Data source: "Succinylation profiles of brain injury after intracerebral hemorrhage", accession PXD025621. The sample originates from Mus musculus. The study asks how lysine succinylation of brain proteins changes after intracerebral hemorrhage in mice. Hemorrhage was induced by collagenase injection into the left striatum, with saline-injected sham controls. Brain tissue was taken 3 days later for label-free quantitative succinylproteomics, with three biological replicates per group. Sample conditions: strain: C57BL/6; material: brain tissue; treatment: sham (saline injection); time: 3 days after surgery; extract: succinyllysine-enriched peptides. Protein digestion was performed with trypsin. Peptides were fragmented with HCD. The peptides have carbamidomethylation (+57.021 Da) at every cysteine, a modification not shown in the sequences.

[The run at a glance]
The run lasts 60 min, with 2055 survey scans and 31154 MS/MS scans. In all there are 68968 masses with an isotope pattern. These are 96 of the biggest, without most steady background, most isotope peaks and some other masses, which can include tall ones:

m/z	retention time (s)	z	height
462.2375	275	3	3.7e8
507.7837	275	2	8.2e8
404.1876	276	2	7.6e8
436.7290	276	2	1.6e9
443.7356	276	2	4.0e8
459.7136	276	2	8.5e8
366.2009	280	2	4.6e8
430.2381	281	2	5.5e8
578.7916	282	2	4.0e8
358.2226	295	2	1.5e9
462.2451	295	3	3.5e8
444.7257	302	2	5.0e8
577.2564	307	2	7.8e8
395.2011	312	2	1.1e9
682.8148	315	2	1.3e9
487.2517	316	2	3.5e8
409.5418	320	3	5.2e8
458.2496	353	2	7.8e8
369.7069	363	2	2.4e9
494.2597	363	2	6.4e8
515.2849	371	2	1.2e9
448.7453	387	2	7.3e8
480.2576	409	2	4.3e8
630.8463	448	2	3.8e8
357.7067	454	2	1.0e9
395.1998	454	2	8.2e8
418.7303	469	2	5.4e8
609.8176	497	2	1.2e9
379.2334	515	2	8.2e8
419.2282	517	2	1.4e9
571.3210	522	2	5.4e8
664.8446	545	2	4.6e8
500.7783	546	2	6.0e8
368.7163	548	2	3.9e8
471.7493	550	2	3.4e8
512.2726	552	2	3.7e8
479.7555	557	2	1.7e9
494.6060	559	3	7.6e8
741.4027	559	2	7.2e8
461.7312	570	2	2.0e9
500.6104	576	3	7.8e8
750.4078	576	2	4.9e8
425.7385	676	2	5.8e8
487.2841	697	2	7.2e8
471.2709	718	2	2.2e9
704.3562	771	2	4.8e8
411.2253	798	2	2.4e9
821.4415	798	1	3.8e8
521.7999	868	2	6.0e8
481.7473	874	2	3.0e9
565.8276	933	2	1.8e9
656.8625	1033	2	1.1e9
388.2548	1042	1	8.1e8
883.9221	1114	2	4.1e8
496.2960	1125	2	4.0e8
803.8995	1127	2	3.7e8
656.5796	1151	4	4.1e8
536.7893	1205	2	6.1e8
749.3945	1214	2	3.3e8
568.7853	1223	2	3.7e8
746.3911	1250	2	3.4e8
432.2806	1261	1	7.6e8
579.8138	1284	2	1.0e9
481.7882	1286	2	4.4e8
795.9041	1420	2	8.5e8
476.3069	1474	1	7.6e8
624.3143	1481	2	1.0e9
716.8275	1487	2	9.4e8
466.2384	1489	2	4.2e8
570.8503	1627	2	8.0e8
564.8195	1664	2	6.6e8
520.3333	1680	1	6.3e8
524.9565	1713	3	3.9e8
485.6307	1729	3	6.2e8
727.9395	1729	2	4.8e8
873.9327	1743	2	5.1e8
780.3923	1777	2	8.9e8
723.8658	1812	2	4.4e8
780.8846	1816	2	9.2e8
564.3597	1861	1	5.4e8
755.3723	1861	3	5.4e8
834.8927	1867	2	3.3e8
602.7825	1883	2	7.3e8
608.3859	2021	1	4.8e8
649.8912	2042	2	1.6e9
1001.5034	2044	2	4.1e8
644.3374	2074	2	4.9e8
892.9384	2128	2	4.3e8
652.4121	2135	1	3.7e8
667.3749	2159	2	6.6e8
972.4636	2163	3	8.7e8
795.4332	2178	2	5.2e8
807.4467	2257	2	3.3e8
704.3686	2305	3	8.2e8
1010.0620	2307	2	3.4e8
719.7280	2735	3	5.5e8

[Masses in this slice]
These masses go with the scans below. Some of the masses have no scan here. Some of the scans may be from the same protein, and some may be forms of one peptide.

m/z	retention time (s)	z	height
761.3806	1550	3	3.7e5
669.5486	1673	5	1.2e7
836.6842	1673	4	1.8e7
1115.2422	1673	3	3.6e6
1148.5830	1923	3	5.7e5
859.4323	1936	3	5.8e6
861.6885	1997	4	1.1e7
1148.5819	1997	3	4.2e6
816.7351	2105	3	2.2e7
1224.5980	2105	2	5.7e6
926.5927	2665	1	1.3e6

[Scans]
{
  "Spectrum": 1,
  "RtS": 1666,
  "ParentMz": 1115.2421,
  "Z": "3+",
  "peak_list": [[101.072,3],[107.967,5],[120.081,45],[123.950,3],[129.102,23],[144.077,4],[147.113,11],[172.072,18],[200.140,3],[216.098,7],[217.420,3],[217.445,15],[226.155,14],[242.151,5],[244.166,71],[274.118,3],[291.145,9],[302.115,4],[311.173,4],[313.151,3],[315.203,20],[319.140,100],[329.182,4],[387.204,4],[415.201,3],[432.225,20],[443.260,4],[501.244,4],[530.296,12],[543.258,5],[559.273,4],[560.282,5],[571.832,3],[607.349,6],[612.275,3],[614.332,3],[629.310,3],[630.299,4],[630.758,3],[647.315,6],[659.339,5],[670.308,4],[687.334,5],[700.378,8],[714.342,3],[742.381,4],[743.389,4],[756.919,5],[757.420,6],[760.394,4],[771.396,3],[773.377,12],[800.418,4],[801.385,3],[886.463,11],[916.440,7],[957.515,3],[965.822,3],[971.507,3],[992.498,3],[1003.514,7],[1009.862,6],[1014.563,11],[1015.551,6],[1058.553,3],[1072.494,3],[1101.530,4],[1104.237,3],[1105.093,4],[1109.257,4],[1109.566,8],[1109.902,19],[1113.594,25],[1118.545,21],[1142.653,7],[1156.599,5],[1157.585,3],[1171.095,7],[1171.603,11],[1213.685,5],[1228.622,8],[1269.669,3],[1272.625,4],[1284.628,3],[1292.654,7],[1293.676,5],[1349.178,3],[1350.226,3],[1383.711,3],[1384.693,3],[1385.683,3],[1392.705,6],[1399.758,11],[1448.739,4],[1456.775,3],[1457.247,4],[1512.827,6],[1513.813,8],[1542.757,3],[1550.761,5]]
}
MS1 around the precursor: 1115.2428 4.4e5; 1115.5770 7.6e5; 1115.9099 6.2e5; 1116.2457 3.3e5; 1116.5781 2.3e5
Marked peaks:
* 319.140 = b3
* 244.166 = y2
* 120.081 = immonium F
* 1113.594 = y21^2+
* 129.102 = y1-18
* 1118.545 = b10
* 315.203 = y3
* 432.225 = b4
* 1109.902 = precursor-17^3+ M+1
* 172.072 = b2
* 226.155 = y2-18
* 530.296 = y5
* 773.377 = y7
* 1171.603 = y22^2+ M+1
* 1399.758 = y13
* 147.113 = y1
* 1014.563 = y9
* 886.463 = y8
* 291.145 = a3
* 1109.566 = precursor-17^3+
* 700.378 = y13^2+
* 1228.622 = y23^2+
* 1292.654 = y24^2+
* 216.098 = QS internal
* 1142.653 = y10
* 1171.095 = y22^2+
* 1003.514 = b9
* 916.440 = b17^2+
* 1512.827 = y14
* 647.315 = b6
* 1392.705 = y26^2+
* 607.349 = y11^2+
* 757.420 = y14^2+ M+1
* 1550.761 = b29^2+
* 242.151 = IQ internal
* 1156.599 = b22-18^2+
* 560.282 = b5
* 659.339 = y6
* 1213.685 = y11
* 756.919 = y14^2+
* 543.258 = b5-17
* 760.394 = b7
* 1101.530 = b21^2+
* 302.115 = b3-17
* 630.299 = b6-17
* 329.182 = IQS internal
* 144.077 = a2
* 443.260 = y4
* 1105.093 = y21-17^2+
* 311.173 = IQS-18 internal
* 742.381 = b7-18
* 1109.257 = precursor-18^3+
* 101.072 = immonium Q
* 992.498 = b19-18^2+
* 957.515 = y18^2+
* 801.385 = b15-17^2+
* 200.140 = AK internal
* 415.201 = b4-17
* 571.832 = y10^2+
* 313.151 = PSQ internal
* 629.310 = b6-18
* 1456.775 = y27^2+
* 1383.711 = y26-18^2+
* 1284.628 = b12-18
Plausible peptides:
1) NGFIQSLKDDPSQSTNVLGEAKKLNESQAPK [secure]

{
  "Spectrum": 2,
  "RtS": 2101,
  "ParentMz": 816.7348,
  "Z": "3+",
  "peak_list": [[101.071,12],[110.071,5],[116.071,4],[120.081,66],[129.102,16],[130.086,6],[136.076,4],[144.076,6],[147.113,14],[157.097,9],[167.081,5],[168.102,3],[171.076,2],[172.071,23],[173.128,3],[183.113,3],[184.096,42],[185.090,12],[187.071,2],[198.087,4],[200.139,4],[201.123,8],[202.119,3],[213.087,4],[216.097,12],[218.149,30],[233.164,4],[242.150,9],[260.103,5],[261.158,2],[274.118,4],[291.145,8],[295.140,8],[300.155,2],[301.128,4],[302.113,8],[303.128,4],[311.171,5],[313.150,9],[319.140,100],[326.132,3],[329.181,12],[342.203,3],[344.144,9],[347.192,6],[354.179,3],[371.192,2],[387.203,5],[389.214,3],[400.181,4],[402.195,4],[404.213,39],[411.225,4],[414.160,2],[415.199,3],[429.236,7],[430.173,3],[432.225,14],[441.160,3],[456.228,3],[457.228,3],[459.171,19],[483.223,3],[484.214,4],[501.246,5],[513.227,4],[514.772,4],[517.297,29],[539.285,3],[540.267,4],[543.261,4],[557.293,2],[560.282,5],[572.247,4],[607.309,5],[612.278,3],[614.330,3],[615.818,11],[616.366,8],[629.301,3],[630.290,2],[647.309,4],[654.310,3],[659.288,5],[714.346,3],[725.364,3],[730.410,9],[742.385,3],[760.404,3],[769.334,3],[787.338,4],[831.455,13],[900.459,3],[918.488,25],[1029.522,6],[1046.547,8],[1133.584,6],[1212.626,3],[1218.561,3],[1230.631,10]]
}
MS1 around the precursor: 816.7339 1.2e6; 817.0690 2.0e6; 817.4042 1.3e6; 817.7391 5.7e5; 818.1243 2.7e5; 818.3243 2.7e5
Compared with scan 1, the neutral mass is about 895.52 Da lighter. The peaks in common include scan 1's b2, b3, b4, b5, b6, b7 and y1.
Marked peaks:
* 319.140 = b3
* 120.081 = immonium F
* 404.213 = y4
* 218.149 = y2
* 517.297 = y5
* 918.488 = y9
* 172.071 = b2
* 459.171 = K(succ)DD internal
* 129.102 = y1-18
* 432.225 = b4
* 147.113 = y1
* 831.455 = y8
* 216.097 = QS internal
* 185.090 = PS internal
* 101.071 = immonium Q
* 329.181 = y3-18
* 615.818 = y12^2+
* 1230.631 = y12
* 157.097 = PS-28 internal
* 730.410 = y7
* 344.144 = K(succ)D internal
* 242.150 = IQ internal
* 313.150 = PSQ internal
* 201.123 = y2-17
* 295.140 = PSQ-18 internal
* 291.145 = a3
* 1046.547 = y10
* 302.113 = b3-17
* 616.366 = y6
* 429.236 = SLK(succ) internal
* 144.076 = a2
* 1133.584 = y11
* 130.086 = y1-17
* 1029.522 = y10-17
* 347.192 = y3
* 560.282 = b5
* 167.081 = PS-18 internal
* 607.309 = y12-17^2+
* 514.772 = y10-18^2+
* 402.195 = STNV internal
* 233.164 = FI-28 internal
* 198.087 = QS-18 internal
* 301.128 = b3-18
* 543.261 = b5-17
* 200.139 = y2-18
* 400.181 = PSQS internal
* 647.309 = b6
* 213.087 = DP internal
* 303.128 = SQS internal
* 411.225 = SLK(succ)-18 internal
* 342.203 = LK(succ) internal
* 629.301 = b6-18
* 415.199 = b4-17
* 457.228 = LK(succ)D internal
* 1212.626 = y12-18
* 1218.561 = b10
* 742.385 = b7-18
* 760.404 = b7
* 557.293 = QSLK(succ) internal
* 300.155 = LGE internal
* 187.071 = GE internal
* 371.192 = LGEA internal
* 630.290 = b6-17
* 261.158 = FI internal
Plausible peptides:
1) NGFIQSLK(succ)DDPSQSTNVLGEAK [secure]

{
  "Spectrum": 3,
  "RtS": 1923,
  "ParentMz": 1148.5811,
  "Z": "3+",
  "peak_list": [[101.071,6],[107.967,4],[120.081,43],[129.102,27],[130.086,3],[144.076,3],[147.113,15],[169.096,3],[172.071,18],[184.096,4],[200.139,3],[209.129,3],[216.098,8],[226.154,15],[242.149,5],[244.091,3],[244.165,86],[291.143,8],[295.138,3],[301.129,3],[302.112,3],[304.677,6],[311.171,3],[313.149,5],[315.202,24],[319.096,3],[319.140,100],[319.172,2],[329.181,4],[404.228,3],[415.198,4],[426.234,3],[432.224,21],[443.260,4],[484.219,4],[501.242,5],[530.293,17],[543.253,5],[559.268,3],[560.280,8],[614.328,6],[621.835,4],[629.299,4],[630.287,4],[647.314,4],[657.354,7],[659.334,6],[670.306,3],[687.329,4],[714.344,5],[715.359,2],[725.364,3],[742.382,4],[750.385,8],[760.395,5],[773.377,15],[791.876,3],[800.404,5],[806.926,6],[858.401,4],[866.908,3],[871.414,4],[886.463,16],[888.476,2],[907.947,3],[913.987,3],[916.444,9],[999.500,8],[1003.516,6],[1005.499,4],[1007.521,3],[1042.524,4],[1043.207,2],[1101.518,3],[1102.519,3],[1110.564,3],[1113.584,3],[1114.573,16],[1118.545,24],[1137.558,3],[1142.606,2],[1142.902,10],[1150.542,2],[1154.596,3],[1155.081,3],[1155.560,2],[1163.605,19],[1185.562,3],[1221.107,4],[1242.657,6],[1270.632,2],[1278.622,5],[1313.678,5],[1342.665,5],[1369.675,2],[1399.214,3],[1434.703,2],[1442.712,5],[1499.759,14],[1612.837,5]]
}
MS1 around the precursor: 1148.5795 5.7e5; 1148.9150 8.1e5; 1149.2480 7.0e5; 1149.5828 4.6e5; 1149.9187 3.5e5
Relative to scan 1, this peptide measures about 100.02 Da heavier. The peaks in common include that scan's y1, y2, y3, y4, y5, y6, y7 and y8. Moved by the same mass, divided by the ion's charge: that scan's y9 to 1114.573, y10 to 1242.657, y10^2+ to 621.835, y11^2+ to 657.354, y13 to 1499.759.
Marked peaks:
* 319.140 = b3
* 244.165 = y2
* 120.081 = immonium F
* 129.102 = y1-18
* 315.202 = y3
* 1118.545 = b10
* 432.224 = b4
* 1163.605 = y21^2+
* 172.071 = b2
* 530.293 = y5
* 1114.573 = y9
* 886.463 = y8
* 773.377 = y7
* 226.154 = y2-18
* 147.113 = y1
* 1499.759 = y13
* 1142.902 = precursor-17^3+
* 916.444 = b17^2+
* 750.385 = y13^2+
* 216.098 = QS internal
* 291.143 = a3
* 560.280 = b5
* 657.354 = y11^2+
* 1242.657 = y10
* 659.334 = y6
* 806.926 = y14^2+
* 1003.516 = b9
* 101.071 = immonium Q
* 1612.837 = y14
* 242.149 = IQ internal
* 1442.712 = y26^2+
* 1342.665 = y24^2+
* 1278.622 = y23^2+
* 313.149 = PSQ internal
* 760.395 = b7
* 543.253 = b5-17
* 329.181 = IQS internal
* 647.314 = b6
* 415.198 = b4-17
* 742.382 = b7-18
* 630.287 = b6-17
* 621.835 = y10^2+
* 443.260 = y4
* 1221.107 = y22^2+
* 858.401 = b16-17^2+
* 629.299 = b6-18
* 302.112 = b3-17
* 1007.521 = y18^2+
* 130.086 = y1-17
* 200.139 = AK internal
* 426.234 = y4-17
* 301.129 = b3-18
* 1110.564 = y30^3+
* 295.138 = PSQ-18 internal
* 1399.214 = y25^2+
* 169.096 = AP internal
* 311.171 = IQS-18 internal
* 866.908 = b16^2+
* 1154.596 = y21-18^2+
* 404.228 = a4
* 244.091 = NE internal
* 144.076 = a2
* 1155.081 = y21-17^2+
* 1270.632 = b23-18^2+
Plausible peptides:
1) NGFIQSLKDDPSQSTNVLGEAKK(succ)LNESQAPK [probable]

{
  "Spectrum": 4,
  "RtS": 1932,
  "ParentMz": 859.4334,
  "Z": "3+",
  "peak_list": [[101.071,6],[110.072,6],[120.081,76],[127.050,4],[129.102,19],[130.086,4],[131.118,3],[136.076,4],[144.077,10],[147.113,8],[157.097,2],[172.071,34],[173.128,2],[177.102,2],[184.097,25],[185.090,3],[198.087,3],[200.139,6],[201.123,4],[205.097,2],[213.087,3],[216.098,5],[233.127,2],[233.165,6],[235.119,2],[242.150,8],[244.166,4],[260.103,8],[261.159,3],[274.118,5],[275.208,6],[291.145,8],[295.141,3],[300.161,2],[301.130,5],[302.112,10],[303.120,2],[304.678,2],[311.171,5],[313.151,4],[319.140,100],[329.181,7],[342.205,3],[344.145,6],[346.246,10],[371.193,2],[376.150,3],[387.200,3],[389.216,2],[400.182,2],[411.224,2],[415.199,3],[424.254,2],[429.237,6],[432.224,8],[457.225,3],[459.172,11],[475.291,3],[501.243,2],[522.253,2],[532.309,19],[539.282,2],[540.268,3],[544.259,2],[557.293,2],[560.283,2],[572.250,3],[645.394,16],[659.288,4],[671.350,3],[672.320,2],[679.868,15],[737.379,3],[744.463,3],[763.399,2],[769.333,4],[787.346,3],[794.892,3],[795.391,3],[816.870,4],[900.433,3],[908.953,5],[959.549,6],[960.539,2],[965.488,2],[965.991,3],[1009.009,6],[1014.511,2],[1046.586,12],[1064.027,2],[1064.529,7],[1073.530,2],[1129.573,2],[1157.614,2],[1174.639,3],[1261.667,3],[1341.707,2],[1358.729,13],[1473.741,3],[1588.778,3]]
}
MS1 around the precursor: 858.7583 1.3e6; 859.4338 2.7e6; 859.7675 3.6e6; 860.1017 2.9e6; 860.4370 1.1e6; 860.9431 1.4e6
Against scan 2, the neutral mass is about 128.10 Da heavier. Shared peaks include that scan's b2, b3, b4, b5 and y1. Shifted by that mass: scan 2's y2 to 346.246 (y3 here), y3 to 475.291 (y4 here), y4 to 532.309 (y5 here), y5 to 645.394 (y6 here), y6 to 744.463 (y7 here).
Marked peaks:
* 319.140 = b3
* 120.081 = immonium F
* 172.071 = b2
* 532.309 = y5
* 129.102 = y1-18
* 645.394 = y6
* 679.868 = y13^2+
* 1358.729 = y13
* 1046.586 = y10
* 459.172 = K(succ)DD internal
* 302.112 = b3-17
* 346.246 = y3
* 144.077 = a2
* 242.150 = IQ internal
* 147.113 = y1
* 291.145 = a3
* 432.224 = b4
* 329.181 = IQS internal
* 1064.529 = y19-17^2+
* 429.237 = SLK(succ) internal
* 233.165 = FI-28 internal
* 275.208 = y2
* 344.145 = K(succ)D internal
* 959.549 = y9
* 200.139 = AK internal
* 1009.009 = y18^2+
* 101.071 = immonium Q
* 301.130 = b3-18
* 908.953 = y16^2+
* 311.171 = IQS-18 internal
* 216.098 = QS internal
* 201.123 = SL internal
* 313.151 = PSQ internal
* 130.086 = y1-17
* 744.463 = y7
* 900.433 = y16-17^2+
* 295.141 = PSQ-18 internal
* 737.379 = y14^2+
* 1588.778 = y15
* 342.205 = LK(succ) internal
* 965.991 = y17^2+ M+1
* 795.391 = y15^2+ M+1
* 475.291 = y4
* 198.087 = QS-18 internal
* 213.087 = DP internal
* 794.892 = y15^2+
* 1261.667 = y12
* 415.199 = b4-17
* 1473.741 = y14
* 1174.639 = y11
* 671.350 = y13-17^2+
* 261.159 = FI internal
* 177.102 = GF-28 internal
* 1129.573 = y20^2+
* 173.128 = SL-28 internal
* 544.259 = SLK(succ)D internal
* 560.283 = b5
* 1064.027 = y19-18^2+
* 371.193 = LGEA internal
* 965.488 = y17^2+
* 557.293 = QSLK(succ) internal
* 205.097 = GF internal
* 1157.614 = y11-17
* 400.182 = PSQS internal
* 389.216 = FIQ internal
* 1341.707 = y13-17
* 411.224 = SLK(succ)-18 internal
Plausible peptides:
1) NGFIQSLK(succ)DDPSQSTNVLGEAKK [secure]

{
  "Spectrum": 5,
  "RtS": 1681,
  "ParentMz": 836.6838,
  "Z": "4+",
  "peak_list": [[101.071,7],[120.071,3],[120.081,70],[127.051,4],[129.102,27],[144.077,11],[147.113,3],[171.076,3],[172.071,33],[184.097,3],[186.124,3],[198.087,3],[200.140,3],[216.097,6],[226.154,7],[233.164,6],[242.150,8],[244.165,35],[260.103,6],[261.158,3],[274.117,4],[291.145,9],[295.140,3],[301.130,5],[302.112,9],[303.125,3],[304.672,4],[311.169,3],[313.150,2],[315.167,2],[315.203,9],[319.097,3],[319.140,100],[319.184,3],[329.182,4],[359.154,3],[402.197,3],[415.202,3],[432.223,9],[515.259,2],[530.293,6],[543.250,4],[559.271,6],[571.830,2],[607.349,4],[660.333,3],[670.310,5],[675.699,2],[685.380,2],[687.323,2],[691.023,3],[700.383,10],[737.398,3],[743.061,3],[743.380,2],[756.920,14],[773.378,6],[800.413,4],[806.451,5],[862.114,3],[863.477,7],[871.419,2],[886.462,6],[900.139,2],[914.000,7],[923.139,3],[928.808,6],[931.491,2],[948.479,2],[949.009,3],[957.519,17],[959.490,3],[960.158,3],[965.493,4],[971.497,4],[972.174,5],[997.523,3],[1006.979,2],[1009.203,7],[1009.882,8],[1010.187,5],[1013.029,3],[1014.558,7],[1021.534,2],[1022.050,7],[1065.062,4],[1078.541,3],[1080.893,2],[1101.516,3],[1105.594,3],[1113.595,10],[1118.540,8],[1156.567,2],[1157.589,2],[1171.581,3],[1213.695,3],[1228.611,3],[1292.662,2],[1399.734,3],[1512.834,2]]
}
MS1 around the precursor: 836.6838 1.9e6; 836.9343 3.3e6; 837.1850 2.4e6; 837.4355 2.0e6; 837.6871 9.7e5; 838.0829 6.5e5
The same neutral mass as scan 1, at another charge and at about the same time. Shared peaks include scan 1's y11^2+, y13^2+, y14, y14^2+, y18^2+, y21^2+, y23^2+ and y24^2+.
Marked peaks:
* 319.140 = b3
* 120.081 = immonium F
* 244.165 = y2
* 172.071 = b2
* 129.102 = y1-18
* 957.519 = y18^2+
* 756.920 = y14^2+
* 144.077 = a2
* 1113.595 = y21^2+
* 700.383 = y13^2+
* 302.112 = b3-17
* 432.223 = b4
* 291.145 = a3
* 315.203 = y3
* 242.150 = IQ internal
* 1118.540 = b10
* 1009.203 = y28^3+
* 863.477 = y16^2+
* 1014.558 = y9
* 101.071 = immonium Q
* 914.000 = y17^2+
* 226.154 = y2-18
* 886.462 = y8
* 216.097 = QS internal
* 530.293 = y5
* 773.378 = y7
* 928.808 = y26^3+
* 233.164 = FI-28 internal
* 806.451 = y15^2+
* 301.130 = b3-18
* 329.182 = IQS internal
* 971.497 = y27^3+
* 543.250 = b5-17
* 1065.062 = y20^2+
* 607.349 = y11^2+
* 359.154 = KDD internal
* 1013.029 = y19-17^2+
* 147.113 = y1
* 862.114 = y24^3+
* 1213.695 = y11
* 198.087 = QS-18 internal
* 1228.611 = y23^2+
* 295.140 = PSQ-18 internal
* 997.523 = y9-17
* 415.202 = b4-17
* 311.169 = IQS-18 internal
* 402.197 = STNV internal
* 261.158 = FI internal
* 200.140 = AK internal
* 949.009 = y18-17^2+
* 1156.567 = b22-18^2+
* 313.150 = PSQ internal
* 571.830 = y10^2+
* 1292.662 = y24^2+
* 1512.834 = y14
* 315.167 = TNV internal
Plausible peptides:
1) NGFIQSLKDDPSQSTNVLGEAKKLNESQAPK [secure]

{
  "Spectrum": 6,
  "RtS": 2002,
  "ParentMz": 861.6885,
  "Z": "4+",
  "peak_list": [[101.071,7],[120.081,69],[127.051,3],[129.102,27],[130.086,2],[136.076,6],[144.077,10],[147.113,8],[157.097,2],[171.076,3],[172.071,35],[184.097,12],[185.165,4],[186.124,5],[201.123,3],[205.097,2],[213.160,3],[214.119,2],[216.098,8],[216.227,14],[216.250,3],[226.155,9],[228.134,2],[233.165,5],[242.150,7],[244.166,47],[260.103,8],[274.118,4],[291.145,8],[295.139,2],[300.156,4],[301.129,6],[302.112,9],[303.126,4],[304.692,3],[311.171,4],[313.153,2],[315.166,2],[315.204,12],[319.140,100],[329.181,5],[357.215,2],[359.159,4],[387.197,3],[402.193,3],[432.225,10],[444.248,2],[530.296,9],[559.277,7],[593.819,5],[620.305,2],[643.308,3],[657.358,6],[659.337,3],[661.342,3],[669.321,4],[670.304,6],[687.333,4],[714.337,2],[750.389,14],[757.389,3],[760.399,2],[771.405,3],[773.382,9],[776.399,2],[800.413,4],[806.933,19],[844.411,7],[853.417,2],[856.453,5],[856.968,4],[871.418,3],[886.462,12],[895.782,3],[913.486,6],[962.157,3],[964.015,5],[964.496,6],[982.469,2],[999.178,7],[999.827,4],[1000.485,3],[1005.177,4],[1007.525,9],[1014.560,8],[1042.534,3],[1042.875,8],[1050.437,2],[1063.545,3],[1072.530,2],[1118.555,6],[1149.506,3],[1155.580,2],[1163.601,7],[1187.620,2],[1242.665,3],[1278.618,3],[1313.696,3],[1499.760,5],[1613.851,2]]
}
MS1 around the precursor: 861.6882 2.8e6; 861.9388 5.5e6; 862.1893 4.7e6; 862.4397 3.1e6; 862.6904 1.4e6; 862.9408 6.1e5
Same neutral mass as scan 3, in a different charge state. A modification may sit on another residue here, which would move the fragments between the two sites. Recurring here: that scan's y10, y11^2+, y13, y13^2+, y14^2+, y18^2+, y21^2+ and y23^2+.
Marked peaks:
* 319.140 = b3
* 120.081 = immonium F
* 244.166 = y2
* 172.071 = b2
* 129.102 = y1-18
* 806.933 = y14^2+
* 750.389 = y13^2+
* 886.462 = y8
* 315.204 = y3
* 144.077 = a2
* 432.225 = b4
* 302.112 = b3-17
* 226.155 = y2-18
* 773.382 = y7
* 530.296 = y5
* 1007.525 = y18^2+
* 1014.560 = y9
* 1042.875 = y28^3+ M+1
* 291.145 = a3
* 147.113 = y1
* 216.098 = QS internal
* 101.071 = immonium Q
* 242.150 = IQ internal
* 1163.601 = y21^2+
* 913.486 = y16^2+
* 301.129 = b3-18
* 1118.555 = b10
* 657.358 = y11^2+
* 856.453 = y15^2+
* 964.015 = y17^2+
* 329.181 = IQS internal
* 1499.760 = y13
* 186.124 = NV-28 internal
* 311.171 = IQS-18 internal
* 185.165 = VL-28 internal
* 359.159 = KDD internal
* 300.156 = AK(succ) internal
* 1042.534 = y28^3+
* 1313.696 = y11
* 213.160 = VL internal
* 659.337 = y6
* 201.123 = SL internal
* 962.157 = y26^3+
* 1242.665 = y10
* 1278.618 = y23^2+
* 387.197 = y7^2+
* 643.308 = b12-17^2+
* 357.215 = K(succ)K internal
* 760.399 = b7
* 313.153 = PSQ internal
* 295.139 = PSQ-18 internal
* 853.417 = b23^3+
* 444.248 = SLKD internal
* 130.086 = y1-17
* 214.119 = NV internal
* 228.134 = LN internal
* 315.166 = TNV internal
* 205.097 = GF internal
Plausible peptides:
1) NGFIQSLKDDPSQSTNVLGEAK(succ)KLNESQAPK [probable]

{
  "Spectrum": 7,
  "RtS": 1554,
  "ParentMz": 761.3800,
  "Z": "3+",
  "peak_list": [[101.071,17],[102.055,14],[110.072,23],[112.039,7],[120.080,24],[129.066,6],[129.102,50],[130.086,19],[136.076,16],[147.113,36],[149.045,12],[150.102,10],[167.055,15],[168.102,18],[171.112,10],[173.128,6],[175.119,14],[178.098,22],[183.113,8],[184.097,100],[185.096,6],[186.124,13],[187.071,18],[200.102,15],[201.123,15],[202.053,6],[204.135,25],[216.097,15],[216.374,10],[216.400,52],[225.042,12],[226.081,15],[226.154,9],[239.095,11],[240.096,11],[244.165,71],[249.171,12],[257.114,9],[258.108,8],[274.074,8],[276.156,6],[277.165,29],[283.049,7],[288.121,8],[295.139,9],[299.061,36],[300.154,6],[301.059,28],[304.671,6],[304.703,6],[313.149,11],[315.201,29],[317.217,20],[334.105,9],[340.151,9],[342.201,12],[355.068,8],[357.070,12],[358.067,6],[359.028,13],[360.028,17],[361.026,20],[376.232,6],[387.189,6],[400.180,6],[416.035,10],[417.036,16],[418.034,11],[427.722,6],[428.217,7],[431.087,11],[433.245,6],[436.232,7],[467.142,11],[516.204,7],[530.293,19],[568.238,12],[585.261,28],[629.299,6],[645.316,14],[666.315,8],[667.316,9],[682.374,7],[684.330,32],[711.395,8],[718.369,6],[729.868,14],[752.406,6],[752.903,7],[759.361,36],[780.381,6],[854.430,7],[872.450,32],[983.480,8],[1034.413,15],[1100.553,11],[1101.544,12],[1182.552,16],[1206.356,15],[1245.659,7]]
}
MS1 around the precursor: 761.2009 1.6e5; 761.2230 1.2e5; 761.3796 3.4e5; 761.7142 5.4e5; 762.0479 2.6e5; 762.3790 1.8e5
Marked peaks:
* 244.165 = y2
* 129.102 = y1-18
* 759.361 = y7
* 147.113 = y1
* 872.450 = y8
* 684.330 = b7
* 315.201 = y3
* 585.261 = b6
* 130.086 = y1-17
* 530.293 = y5
* 101.071 = immonium Q
* 102.055 = immonium E
* 645.316 = y6
* 568.238 = b6-17
* 313.149 = b3
* 240.096 = GEA-18 internal
* 1100.553 = y9
* 295.139 = b3-18
* 226.154 = y2-18
* 666.315 = b7-18
* 258.108 = GEA internal
* 983.480 = b10
* 428.217 = y8-17^2+
* 854.430 = b9
* 780.381 = b8-17
* 300.154 = LGE internal
* 400.180 = b4
* 427.722 = y8-18^2+
Plausible peptides:
1) PSQSANVLGEAQK(succ)LNDSQAPK [probable]

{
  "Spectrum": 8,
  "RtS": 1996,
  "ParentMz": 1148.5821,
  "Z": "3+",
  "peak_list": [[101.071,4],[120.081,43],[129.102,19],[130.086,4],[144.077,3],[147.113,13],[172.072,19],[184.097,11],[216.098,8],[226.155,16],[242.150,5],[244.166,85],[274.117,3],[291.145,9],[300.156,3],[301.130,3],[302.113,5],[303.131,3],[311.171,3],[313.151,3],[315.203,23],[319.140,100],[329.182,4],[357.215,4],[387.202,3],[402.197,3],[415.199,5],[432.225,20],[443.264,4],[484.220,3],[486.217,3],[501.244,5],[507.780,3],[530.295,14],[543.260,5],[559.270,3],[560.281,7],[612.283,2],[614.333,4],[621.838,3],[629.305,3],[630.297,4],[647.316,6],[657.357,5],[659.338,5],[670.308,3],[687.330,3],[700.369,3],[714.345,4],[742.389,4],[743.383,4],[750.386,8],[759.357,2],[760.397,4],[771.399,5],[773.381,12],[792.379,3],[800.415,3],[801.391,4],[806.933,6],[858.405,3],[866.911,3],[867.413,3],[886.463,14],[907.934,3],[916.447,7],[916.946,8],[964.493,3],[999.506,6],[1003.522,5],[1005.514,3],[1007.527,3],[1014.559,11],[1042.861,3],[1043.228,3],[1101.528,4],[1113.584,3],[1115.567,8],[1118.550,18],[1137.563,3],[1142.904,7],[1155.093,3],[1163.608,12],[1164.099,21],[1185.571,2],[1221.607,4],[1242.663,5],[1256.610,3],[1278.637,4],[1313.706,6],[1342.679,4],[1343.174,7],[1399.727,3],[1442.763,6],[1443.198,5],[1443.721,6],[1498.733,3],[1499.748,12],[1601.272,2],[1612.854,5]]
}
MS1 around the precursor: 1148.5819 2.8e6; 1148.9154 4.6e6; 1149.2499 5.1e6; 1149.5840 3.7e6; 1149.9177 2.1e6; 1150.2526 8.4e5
The same neutral mass as scan 6, at another charge and at about the same time. The peaks in common include that scan's y10, y11, y11^2+, y13^2+, y14^2+, y18^2+, y21^2+ and y23^2+.
Marked peaks:
* 319.140 = b3
* 244.166 = y2
* 120.081 = immonium F
* 315.203 = y3
* 432.225 = b4
* 129.102 = y1-18
* 172.072 = b2
* 1118.550 = b10
* 226.155 = y2-18
* 530.295 = y5
* 886.463 = y8
* 147.113 = y1
* 773.381 = y7
* 1163.608 = y21^2+
* 1014.559 = y9
* 291.145 = a3
* 916.946 = b17^2+ M+1
* 216.098 = QS internal
* 750.386 = y13^2+
* 560.281 = b5
* 1142.904 = precursor-17^3+
* 1343.174 = y24^2+ M+1
* 916.447 = b17^2+
* 1313.706 = y11
* 1442.763 = y12
* 806.933 = y14^2+
* 647.316 = b6
* 659.338 = y6
* 242.150 = IQ internal
* 1612.854 = y14
* 543.260 = b5-17
* 1003.522 = b9
* 1242.663 = y10
* 657.357 = y11^2+
* 302.113 = b3-17
* 415.199 = b4-17
* 443.264 = y4
* 742.389 = b7-18
* 101.071 = immonium Q
* 760.397 = b7
* 329.182 = IQS internal
* 743.383 = b7-17
* 1278.637 = y23^2+
* 130.086 = y1-17
* 630.297 = b6-17
* 1101.528 = b21^2+
* 1342.679 = y24^2+
* 357.215 = K(succ)K internal
* 300.156 = AK(succ) internal
* 867.413 = b16^2+ M+1
* 313.151 = PSQ internal
* 858.405 = b16-17^2+
* 402.197 = STNV internal
* 144.077 = a2
* 311.171 = IQS-18 internal
* 303.131 = SQS internal
* 629.305 = b6-18
* 621.838 = y10^2+
* 866.911 = b16^2+
* 486.217 = GEAK(succ) internal
* 907.934 = b17-17^2+
* 507.780 = y9^2+
* 1007.527 = y18^2+
* 301.130 = b3-18
* 1155.093 = y21-17^2+
* 759.357 = b14^2+
Plausible peptides:
1) NGFIQSLKDDPSQSTNVLGEAK(succ)KLNESQAPK [secure]

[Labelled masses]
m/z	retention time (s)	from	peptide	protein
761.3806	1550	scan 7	PSQSANVLGEAQK(succ)LNDSQAPK	spa of Staphylococcus aureus, a contaminant
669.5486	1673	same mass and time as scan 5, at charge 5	NGFIQSLKDDPSQSTNVLGEAKKLNESQAPK	spa of Staphylococcus aureus, a contaminant
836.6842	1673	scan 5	NGFIQSLKDDPSQSTNVLGEAKKLNESQAPK	spa of Staphylococcus aureus, a contaminant
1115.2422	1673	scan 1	NGFIQSLKDDPSQSTNVLGEAKKLNESQAPK	spa of Staphylococcus aureus, a contaminant
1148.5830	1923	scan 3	NGFIQSLKDDPSQSTNVLGEAKK(succ)LNESQAPK	spa of Staphylococcus aureus, a contaminant
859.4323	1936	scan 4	NGFIQSLK(succ)DDPSQSTNVLGEAKK	spa of Staphylococcus aureus, a contaminant
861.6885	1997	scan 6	NGFIQSLKDDPSQSTNVLGEAK(succ)KLNESQAPK	spa of Staphylococcus aureus, a contaminant
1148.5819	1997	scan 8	NGFIQSLKDDPSQSTNVLGEAK(succ)KLNESQAPK	spa of Staphylococcus aureus, a contaminant
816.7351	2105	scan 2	NGFIQSLK(succ)DDPSQSTNVLGEAK	spa of Staphylococcus aureus, a contaminant
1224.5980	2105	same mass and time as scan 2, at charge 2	NGFIQSLK(succ)DDPSQSTNVLGEAK	spa of Staphylococcus aureus, a contaminant
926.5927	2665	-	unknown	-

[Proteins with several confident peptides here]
- Scans 1, 2, 3, 4, 5, 6, 7 and 8: 4 peptides of Immunoglobulin G-binding protein A (spa, P38507, Staphylococcus aureus), a common contaminant. These scans cover residues 72-92 and 123-153 of its 508 residues.